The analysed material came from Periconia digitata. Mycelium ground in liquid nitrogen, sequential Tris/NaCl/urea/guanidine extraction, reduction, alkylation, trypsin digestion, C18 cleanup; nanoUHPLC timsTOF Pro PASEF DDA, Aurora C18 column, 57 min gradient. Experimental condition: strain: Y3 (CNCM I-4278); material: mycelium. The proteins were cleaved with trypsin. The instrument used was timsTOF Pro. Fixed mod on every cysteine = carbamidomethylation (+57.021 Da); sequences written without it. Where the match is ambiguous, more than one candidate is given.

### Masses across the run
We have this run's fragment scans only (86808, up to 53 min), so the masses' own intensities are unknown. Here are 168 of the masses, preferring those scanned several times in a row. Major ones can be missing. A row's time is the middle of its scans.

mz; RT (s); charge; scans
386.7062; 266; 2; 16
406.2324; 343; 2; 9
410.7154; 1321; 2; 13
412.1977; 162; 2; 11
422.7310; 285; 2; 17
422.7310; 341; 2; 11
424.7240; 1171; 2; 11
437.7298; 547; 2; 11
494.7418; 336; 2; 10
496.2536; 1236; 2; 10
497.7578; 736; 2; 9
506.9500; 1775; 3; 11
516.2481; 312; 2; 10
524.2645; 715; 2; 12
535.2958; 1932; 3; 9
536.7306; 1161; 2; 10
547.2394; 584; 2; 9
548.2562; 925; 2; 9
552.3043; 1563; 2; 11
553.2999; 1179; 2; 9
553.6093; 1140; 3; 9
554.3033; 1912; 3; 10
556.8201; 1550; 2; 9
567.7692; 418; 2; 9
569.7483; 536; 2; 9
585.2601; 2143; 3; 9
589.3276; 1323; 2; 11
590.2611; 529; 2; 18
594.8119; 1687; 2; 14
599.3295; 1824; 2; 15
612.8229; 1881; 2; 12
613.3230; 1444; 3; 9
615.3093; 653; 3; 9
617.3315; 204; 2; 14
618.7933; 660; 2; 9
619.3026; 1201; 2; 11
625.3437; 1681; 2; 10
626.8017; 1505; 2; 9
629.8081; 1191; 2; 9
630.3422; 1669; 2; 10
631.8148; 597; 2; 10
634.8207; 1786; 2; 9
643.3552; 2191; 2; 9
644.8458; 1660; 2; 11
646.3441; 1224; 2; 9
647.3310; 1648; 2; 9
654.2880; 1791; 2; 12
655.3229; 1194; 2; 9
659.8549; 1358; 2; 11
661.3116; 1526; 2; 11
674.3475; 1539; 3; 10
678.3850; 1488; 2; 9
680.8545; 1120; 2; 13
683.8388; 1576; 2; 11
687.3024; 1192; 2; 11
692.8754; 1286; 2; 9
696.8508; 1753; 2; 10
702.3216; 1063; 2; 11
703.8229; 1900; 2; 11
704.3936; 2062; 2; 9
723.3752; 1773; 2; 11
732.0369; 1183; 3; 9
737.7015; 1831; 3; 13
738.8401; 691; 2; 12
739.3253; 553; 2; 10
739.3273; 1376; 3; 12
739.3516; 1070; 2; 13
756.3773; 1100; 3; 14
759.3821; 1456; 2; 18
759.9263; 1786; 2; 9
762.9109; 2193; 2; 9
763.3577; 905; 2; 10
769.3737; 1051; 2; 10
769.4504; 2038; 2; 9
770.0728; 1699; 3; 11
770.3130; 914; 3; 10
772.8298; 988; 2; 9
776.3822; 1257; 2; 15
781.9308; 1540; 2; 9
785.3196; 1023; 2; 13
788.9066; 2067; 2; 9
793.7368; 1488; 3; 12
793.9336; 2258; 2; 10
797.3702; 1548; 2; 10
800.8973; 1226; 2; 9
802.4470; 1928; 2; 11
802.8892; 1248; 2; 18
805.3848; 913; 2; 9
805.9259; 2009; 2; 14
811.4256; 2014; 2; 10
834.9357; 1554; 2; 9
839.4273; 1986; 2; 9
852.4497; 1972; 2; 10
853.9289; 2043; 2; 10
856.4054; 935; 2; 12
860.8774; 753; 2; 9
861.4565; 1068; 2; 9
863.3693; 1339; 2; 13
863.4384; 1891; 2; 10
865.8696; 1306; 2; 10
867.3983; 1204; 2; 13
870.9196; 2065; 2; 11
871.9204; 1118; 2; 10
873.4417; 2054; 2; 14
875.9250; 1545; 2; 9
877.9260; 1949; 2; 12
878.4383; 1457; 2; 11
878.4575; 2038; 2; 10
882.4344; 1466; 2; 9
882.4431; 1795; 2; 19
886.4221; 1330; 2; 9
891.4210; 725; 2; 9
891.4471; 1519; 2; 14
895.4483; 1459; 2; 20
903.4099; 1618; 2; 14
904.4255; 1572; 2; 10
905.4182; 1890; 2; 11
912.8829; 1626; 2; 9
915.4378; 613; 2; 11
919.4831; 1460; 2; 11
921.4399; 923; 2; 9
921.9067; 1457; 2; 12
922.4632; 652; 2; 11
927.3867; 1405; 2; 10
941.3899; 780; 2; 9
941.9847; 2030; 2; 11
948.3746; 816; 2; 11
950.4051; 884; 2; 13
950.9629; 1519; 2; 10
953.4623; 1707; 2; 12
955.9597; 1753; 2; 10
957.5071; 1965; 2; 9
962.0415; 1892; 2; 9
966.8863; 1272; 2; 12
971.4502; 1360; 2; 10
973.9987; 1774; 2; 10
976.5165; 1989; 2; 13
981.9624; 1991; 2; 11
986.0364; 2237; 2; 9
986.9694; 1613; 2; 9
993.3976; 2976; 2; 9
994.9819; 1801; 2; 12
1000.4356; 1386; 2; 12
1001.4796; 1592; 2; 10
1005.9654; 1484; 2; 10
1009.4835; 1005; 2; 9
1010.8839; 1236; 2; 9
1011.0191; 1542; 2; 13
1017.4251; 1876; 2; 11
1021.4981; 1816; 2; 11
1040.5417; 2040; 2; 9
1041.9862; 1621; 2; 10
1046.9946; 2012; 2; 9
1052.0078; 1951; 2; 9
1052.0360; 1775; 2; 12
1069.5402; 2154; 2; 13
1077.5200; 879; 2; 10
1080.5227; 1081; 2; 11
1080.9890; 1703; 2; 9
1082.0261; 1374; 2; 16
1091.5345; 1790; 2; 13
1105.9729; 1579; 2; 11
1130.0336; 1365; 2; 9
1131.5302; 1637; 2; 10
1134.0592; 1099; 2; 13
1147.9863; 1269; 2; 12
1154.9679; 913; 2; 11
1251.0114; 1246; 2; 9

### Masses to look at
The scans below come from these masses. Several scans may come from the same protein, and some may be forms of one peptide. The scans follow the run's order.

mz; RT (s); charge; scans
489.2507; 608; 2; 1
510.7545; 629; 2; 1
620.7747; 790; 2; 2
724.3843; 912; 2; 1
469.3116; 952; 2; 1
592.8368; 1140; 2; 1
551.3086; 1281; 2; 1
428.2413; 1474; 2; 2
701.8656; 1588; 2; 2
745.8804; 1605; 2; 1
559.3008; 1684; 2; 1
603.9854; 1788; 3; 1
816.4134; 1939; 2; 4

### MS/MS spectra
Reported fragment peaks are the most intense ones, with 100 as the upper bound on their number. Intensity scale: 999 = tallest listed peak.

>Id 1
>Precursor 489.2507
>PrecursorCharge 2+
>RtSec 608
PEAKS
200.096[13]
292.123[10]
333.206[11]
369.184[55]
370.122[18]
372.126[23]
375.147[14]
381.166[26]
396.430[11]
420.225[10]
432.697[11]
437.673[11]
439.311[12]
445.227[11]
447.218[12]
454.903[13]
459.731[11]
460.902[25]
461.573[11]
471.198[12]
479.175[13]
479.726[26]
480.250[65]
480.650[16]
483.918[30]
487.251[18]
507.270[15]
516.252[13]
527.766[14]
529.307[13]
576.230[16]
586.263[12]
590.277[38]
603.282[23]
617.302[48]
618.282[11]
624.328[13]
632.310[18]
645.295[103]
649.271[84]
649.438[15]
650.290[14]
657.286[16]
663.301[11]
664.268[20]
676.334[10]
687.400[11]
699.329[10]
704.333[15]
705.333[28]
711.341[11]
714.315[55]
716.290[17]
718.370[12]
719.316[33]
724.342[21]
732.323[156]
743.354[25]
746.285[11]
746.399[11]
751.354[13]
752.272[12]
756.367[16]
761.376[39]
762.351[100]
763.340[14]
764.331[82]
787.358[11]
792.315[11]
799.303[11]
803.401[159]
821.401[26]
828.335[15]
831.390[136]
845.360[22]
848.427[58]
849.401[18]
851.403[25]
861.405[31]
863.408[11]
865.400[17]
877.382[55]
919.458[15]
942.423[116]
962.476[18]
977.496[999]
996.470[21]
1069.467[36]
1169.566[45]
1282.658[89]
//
Fragment assignments:
333.206,y3
369.184,b3
445.227,y4-NH3
479.175,int(DFES)
480.250,precursor-H2O++
516.252,b4
617.302,a5
645.295,b5
704.333,a6
714.315,b6-H2O
724.342,y6
732.323,b6
803.401,a7
821.401,y7
831.390,b7
977.496,precursor
Possible sequences: {"RPDFESVK": "95%"}
Protein: O-methyltransferase C-terminal domain-containing protein (PDIGIT_LOCUS1693, A0A9W4XQ87)

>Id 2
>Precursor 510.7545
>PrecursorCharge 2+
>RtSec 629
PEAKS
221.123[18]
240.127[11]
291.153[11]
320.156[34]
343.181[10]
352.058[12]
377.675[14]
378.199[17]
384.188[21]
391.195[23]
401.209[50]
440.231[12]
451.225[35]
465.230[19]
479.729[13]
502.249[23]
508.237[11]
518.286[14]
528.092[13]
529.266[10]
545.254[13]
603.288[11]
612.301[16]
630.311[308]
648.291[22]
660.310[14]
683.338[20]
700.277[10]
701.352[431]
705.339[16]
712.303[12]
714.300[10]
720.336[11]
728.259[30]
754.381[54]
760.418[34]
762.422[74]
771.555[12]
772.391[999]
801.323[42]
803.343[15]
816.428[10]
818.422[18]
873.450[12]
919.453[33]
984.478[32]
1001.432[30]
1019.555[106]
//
Fragment assignments:
221.123,a2
320.156,b3
384.188,y3-NH3
391.195,b4
401.209,y3
451.225,y8-H2O++
529.266,y4
612.301,y5-H2O
630.311,y5
683.338,y6-H2O
701.352,y6
754.381,y7-H2O
772.391,y7
919.453,y8
Possible sequences: {"TFAATQPER": "99%"}
Protein: Aspartyl aminopeptidase (PDIGIT_LOCUS3040, A0A9W4U530)

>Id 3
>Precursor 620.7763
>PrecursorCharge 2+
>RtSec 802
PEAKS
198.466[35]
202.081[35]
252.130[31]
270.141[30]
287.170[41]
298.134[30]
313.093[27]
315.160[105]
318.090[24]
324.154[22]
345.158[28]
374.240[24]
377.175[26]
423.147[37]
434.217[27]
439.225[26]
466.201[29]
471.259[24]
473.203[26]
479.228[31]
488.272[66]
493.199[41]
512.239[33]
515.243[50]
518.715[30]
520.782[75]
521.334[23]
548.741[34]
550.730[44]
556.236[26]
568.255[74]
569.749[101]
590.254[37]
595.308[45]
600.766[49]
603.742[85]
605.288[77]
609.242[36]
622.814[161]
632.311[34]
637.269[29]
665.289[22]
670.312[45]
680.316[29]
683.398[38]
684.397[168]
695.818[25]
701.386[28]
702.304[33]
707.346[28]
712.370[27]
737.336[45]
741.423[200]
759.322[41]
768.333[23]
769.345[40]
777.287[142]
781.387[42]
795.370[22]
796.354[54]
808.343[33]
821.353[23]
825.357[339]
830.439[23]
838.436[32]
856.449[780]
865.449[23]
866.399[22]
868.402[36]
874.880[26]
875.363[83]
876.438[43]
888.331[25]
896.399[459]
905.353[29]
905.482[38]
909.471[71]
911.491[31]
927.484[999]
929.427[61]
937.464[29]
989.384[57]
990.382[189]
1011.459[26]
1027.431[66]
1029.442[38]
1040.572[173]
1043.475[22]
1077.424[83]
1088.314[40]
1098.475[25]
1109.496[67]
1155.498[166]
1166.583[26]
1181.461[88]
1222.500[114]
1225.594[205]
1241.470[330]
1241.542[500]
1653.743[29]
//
Fragment assignments:
345.158,b4
605.288,y5
768.333,y6
808.343,y7-NH3
821.353,b9
825.357,y7
896.399,y8
1027.431,y9
1098.475,y10
Possible sequences: {"AAAMAGYGQMNR": "90%"}
Protein: O-methyltransferase C-terminal domain-containing protein (PDIGIT_LOCUS1693, A0A9W4XQ87)

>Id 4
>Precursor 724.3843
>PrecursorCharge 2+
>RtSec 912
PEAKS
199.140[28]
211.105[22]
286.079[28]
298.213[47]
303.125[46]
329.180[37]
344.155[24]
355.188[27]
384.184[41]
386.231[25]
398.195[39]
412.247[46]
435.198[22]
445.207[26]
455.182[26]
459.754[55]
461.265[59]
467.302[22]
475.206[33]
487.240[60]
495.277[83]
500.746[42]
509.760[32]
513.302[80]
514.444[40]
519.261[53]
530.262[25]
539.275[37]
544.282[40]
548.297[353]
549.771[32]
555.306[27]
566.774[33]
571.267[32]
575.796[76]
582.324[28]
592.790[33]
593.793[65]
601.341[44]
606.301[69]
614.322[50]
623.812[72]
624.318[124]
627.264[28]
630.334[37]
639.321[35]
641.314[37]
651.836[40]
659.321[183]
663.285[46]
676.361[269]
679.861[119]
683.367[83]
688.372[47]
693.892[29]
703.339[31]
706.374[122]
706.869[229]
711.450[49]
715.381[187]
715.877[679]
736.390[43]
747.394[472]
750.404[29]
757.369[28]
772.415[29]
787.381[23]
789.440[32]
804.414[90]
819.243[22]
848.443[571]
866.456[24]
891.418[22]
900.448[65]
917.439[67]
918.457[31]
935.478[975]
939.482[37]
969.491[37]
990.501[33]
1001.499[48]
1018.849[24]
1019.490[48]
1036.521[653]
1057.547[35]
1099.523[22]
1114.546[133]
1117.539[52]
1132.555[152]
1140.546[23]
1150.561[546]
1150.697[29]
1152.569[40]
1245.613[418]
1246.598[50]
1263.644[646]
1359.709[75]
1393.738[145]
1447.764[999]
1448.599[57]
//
Fragment assignments:
298.213,b3
329.180,int(LNT)
412.247,b4
461.265,y4
509.760,y10-H2O++
513.302,b5
548.297,y5
566.774,y11-H2O++
575.796,y11++
582.324,b6-H2O
623.812,y12-NH3++
659.321,y6-NH3
676.361,y6
679.861,y13-H2O++
683.367,b7-H2O
715.381,precursor-H2O++
715.877,precursor-NH3++
747.394,y7
772.415,b8
848.443,y8
918.457,y9-NH3
935.478,y9
969.491,b10-H2O
1019.490,y10-NH3
1036.521,y10
1132.555,y11-H2O
1150.561,y11
1245.613,y12-H2O
1246.598,y12-NH3
1263.644,y12
1359.709,y13-NH3
1447.764,precursor
Possible sequences: {"ALLNTSTAQSSQVK": "99%"}
Protein: Aspartyl aminopeptidase (PDIGIT_LOCUS3040, A0A9W4U530)

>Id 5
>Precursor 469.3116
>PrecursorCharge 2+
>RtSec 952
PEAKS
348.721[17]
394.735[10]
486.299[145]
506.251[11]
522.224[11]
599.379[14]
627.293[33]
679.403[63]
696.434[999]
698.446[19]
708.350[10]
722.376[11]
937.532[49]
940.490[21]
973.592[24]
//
Fragment assignments:
348.721,y6++
486.299,y4
599.379,y5
679.403,y6-NH3
696.434,y6
Possible sequences: {"LKPIPTLR": "90%"}
Protein: Aspartyl aminopeptidase (PDIGIT_LOCUS3040, A0A9W4U530)

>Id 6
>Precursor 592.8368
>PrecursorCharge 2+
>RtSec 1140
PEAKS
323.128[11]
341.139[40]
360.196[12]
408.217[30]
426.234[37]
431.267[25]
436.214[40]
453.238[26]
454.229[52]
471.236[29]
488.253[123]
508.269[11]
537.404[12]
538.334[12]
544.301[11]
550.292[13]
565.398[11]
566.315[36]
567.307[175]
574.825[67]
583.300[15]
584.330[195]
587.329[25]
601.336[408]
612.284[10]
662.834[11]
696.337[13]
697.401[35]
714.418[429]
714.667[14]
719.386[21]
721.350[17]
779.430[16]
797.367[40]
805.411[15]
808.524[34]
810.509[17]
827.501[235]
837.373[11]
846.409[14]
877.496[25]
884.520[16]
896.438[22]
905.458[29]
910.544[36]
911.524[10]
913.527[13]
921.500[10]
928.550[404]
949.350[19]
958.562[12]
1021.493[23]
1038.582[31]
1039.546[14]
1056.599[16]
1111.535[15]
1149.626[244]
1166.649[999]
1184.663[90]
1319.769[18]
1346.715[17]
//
Fragment assignments:
341.139,b3-NH3
360.196,y3
453.238,b4-H2O
454.229,b4-NH3
488.253,y4
567.307,b5-NH3
584.330,b5
601.336,y5
714.418,y6
827.501,y7
910.544,y8-H2O
911.524,y8-NH3
921.500,b8-H2O
928.550,y8
1056.599,y9
1184.663,precursor
Possible sequences: {"QQTLLLQNAR": "99%"}
Protein: O-methyltransferase C-terminal domain-containing protein (PDIGIT_LOCUS1693, A0A9W4XQ87)
Likely interfering peptide: KPLIIVGSAVTEHPDAK [z=3] - b5 565.398, y7 797.367, b8 808.524, y8 896.438

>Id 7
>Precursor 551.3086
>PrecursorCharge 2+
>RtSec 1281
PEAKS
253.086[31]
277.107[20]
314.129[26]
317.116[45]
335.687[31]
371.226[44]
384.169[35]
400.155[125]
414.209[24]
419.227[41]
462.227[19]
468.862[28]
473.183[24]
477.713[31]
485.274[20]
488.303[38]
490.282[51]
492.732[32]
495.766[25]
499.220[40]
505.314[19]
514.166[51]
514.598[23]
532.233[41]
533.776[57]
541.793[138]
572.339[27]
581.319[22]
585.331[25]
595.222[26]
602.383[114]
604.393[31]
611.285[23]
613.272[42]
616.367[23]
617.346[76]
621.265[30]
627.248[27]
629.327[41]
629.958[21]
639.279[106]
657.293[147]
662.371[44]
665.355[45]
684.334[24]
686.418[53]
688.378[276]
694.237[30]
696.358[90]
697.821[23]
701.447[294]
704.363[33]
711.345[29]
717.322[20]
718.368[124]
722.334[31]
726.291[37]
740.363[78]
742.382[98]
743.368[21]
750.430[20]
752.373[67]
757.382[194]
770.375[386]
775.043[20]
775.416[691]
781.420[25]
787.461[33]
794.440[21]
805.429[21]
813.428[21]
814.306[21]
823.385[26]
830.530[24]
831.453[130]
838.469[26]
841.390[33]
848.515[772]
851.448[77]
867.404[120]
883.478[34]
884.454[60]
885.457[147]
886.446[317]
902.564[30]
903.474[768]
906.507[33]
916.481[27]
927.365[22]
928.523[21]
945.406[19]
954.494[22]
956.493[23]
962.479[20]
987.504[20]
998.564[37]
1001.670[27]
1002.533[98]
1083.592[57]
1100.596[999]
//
Fragment assignments:
335.687,y6-H2O++
485.274,b5
488.303,y4
617.346,y5
688.378,y6
775.416,y7
885.457,y8-H2O
886.446,y8-NH3
903.474,y8
1002.533,y9
Possible sequences: {"VVQSAEDLIK": "99%"}
Protein: O-methyltransferase C-terminal domain-containing protein (PDIGIT_LOCUS1693, A0A9W4XQ87)
Likely interfering peptide: DHFVTGIIAK [z=2] - y6 602.383, b6 657.293, y7 701.447, b7 770.375, y8 848.515, b9 954.494

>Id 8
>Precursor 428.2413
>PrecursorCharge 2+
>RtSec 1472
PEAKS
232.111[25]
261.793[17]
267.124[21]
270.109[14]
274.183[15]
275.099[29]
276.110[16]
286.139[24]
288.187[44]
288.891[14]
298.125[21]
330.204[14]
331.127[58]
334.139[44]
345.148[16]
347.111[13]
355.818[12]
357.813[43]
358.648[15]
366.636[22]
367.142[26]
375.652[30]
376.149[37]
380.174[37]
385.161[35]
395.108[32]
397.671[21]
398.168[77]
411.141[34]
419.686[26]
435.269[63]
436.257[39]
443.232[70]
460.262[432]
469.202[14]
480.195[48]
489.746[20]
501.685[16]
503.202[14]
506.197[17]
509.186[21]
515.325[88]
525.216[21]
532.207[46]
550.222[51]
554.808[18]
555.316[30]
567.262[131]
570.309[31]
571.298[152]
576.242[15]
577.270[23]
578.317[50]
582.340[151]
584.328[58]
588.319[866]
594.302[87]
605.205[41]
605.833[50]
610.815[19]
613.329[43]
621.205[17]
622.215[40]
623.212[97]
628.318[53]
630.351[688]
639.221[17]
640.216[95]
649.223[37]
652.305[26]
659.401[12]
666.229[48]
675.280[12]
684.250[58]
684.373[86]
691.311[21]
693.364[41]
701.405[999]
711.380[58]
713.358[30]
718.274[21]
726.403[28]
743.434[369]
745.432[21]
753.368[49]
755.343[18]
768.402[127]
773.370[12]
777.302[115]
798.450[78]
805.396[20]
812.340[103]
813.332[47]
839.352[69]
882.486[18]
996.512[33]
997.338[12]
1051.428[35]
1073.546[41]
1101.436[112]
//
Fragment assignments:
274.183,y2
443.232,y3-NH3
460.262,y3
570.309,y4-H2O
571.298,y4-NH3
588.319,y4
684.373,y5-NH3
701.405,y5
798.450,y6
Possible sequences: {"GPLQWVR": "99%"}
Protein: O-methyltransferase C-terminal domain-containing protein (PDIGIT_LOCUS1693, A0A9W4XQ87)

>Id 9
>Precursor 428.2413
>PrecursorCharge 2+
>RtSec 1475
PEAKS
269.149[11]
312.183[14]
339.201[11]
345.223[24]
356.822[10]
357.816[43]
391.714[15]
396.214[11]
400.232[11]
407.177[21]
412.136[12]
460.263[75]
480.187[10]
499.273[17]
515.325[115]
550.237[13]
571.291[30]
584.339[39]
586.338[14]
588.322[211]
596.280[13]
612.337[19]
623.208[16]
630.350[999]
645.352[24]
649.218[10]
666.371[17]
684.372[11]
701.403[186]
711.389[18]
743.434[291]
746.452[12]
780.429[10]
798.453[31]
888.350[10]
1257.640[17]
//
The same precursor as scan 8 and at about the same time. The peaks in common include scan 8's y3, y4, y5 and y6.
Fragment assignments:
339.201,int(PLQ)
460.263,y3
571.291,y4-NH3
588.322,y4
684.372,y5-NH3
701.403,y5
798.453,y6
Possible sequences: {"GPLQWVR": "95%"}
Protein: O-methyltransferase C-terminal domain-containing protein (PDIGIT_LOCUS1693, A0A9W4XQ87)

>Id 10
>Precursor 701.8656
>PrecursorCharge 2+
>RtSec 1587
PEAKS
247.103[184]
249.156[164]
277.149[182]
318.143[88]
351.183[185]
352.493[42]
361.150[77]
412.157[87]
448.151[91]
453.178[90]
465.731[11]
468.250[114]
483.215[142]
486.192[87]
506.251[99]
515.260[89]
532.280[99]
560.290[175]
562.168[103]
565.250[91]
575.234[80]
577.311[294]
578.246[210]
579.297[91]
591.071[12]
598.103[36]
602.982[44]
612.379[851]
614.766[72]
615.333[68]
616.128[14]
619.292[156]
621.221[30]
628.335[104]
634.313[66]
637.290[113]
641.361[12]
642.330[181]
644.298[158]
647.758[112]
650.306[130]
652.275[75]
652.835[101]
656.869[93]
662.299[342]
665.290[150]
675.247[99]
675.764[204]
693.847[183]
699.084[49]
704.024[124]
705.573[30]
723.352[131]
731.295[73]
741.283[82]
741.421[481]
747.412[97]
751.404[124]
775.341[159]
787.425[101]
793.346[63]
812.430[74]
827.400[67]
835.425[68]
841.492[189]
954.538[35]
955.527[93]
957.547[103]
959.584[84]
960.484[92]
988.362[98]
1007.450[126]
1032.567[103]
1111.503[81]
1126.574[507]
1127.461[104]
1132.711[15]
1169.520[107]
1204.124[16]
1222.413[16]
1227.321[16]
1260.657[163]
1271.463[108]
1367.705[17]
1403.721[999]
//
Fragment assignments: no ion series assigned
Possible sequences: not identified

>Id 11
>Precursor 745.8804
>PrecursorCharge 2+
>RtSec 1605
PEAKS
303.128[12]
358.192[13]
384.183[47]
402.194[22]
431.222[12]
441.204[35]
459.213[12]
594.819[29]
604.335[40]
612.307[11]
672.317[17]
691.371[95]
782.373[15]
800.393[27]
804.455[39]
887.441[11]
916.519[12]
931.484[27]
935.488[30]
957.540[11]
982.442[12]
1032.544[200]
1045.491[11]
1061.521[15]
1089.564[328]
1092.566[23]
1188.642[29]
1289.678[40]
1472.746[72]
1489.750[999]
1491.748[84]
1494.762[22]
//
Fragment assignments:
303.128,b4
384.183,b5-H2O
402.194,b5
431.222,a6
441.204,b6-H2O
459.213,b6
594.819,y12++
604.335,y6
691.371,y7
782.373,b9-H2O
800.393,b9
804.455,y8
887.441,b10
935.488,y9
1032.544,y10
1045.491,b12
1089.564,y11
1188.642,y12
1289.678,y13
Possible sequences: {"SGGTVGPMLSSATGIR": "99%"}
Protein: Aspartyl aminopeptidase (PDIGIT_LOCUS3040, A0A9W4U530)

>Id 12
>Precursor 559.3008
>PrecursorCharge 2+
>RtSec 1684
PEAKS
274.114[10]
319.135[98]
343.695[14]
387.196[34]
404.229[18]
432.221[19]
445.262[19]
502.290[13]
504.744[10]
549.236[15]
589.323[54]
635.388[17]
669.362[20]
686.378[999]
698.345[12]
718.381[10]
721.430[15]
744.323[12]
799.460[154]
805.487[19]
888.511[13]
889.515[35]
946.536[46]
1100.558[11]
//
Fragment assignments:
319.135,b3
343.695,y6++
404.229,a4
432.221,b4
502.290,y4
589.323,y5
669.362,y6-NH3
686.378,y6
698.345,b7-NH3
799.460,y7
946.536,y8
Possible sequences: {"GNFLPSVVER": "99%"}
Protein: Aspartyl aminopeptidase (PDIGIT_LOCUS3040, A0A9W4U530)

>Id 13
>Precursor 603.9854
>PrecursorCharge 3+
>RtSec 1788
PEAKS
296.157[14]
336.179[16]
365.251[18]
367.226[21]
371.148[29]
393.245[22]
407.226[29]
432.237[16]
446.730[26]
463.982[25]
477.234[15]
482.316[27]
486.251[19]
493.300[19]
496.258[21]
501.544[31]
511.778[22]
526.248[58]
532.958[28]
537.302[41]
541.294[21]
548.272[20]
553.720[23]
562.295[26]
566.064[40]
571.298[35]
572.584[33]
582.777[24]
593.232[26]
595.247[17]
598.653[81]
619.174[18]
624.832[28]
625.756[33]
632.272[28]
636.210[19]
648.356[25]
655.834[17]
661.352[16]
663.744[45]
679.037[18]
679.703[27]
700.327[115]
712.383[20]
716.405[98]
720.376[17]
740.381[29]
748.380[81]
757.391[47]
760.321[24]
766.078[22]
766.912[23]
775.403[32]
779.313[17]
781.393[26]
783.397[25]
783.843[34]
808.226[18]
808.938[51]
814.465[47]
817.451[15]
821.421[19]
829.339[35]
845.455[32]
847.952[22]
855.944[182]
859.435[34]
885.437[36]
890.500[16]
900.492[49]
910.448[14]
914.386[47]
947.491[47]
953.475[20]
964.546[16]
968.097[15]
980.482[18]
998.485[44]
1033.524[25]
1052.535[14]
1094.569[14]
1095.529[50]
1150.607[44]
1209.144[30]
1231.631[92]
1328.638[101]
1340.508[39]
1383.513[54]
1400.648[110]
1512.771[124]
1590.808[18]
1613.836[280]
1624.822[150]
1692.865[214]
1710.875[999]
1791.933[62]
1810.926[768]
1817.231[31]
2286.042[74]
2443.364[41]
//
Fragment assignments:
393.245,b4-H2O
432.237,b8++
496.258,b10++
562.295,y5
624.832,b13++
655.834,y13-H2O++
661.352,y6
716.405,b7
748.380,y15-NH3++
775.403,b16++
845.455,b8-H2O
855.944,y17++
947.491,y10
1094.569,y11
1231.631,y12
1512.771,y15
1613.836,y16
1692.865,y17-H2O
1710.875,y17
Possible sequences: {"VPTLAPHFGAASVGPFNK": "90%"}
Protein: Aspartyl aminopeptidase (PDIGIT_LOCUS3040, A0A9W4U530)

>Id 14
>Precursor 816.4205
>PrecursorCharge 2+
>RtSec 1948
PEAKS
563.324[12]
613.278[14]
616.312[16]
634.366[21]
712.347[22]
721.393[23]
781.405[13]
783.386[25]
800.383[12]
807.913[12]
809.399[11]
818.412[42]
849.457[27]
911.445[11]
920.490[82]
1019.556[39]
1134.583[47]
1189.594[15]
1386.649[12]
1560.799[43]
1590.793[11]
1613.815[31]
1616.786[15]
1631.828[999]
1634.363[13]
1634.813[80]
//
Fragment assignments:
563.324,y4
613.278,b6
634.366,y5
712.347,b7
721.393,y6
783.386,b8
807.913,precursor-NH3++
849.457,y7
911.445,b9
920.490,y8
1019.556,y9
1134.583,y10
1560.799,y14
1631.828,precursor
Possible sequences: {"APESLDVAQSAFQLR": "99%"}
Protein: O-methyltransferase C-terminal domain-containing protein (PDIGIT_LOCUS1693, A0A9W4XQ87)

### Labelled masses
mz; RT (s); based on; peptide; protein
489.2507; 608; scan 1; RPDFESVK; O-methyltransferase C-terminal domain-containing protein (A0A9W4XQ87)
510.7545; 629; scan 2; TFAATQPER; Aspartyl aminopeptidase (A0A9W4U530)
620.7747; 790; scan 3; AAAMAGYGQMNR; O-methyltransferase C-terminal domain-containing protein (A0A9W4XQ87)
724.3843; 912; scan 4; ALLNTSTAQSSQVK; Aspartyl aminopeptidase (A0A9W4U530)
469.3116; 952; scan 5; LKPIPTLR; Aspartyl aminopeptidase (A0A9W4U530)
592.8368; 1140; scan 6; QQTLLLQNAR; O-methyltransferase C-terminal domain-containing protein (A0A9W4XQ87)
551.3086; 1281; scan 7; VVQSAEDLIK; O-methyltransferase C-terminal domain-containing protein (A0A9W4XQ87)
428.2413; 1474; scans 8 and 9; GPLQWVR; O-methyltransferase C-terminal domain-containing protein (A0A9W4XQ87)
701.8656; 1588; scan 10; not assigned; -
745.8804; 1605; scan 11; SGGTVGPMLSSATGIR; Aspartyl aminopeptidase (A0A9W4U530)
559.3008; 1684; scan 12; GNFLPSVVER; Aspartyl aminopeptidase (A0A9W4U530)
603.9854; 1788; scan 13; VPTLAPHFGAASVGPFNK; Aspartyl aminopeptidase (A0A9W4U530)
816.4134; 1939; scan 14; APESLDVAQSAFQLR; O-methyltransferase C-terminal domain-containing protein (A0A9W4XQ87)

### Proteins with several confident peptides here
- Scans 1, 3, 6, 7, 8, 9 and 14: 6 peptides of O-methyltransferase C-terminal domain-containing protein (PDIGIT_LOCUS1693, A0A9W4XQ87). These scans cover residues 6-15, 58-67, 71-77, 184-198, 218-229 and 287-294 of its 423 residues.
- Scans 2, 4, 5, 11, 12 and 13: 6 peptides of Aspartyl aminopeptidase (PDIGIT_LOCUS3040, A0A9W4U530). These scans cover residues 224-231, 286-303, 339-347, 404-417, 437-446 and 546-561 of its 607 residues.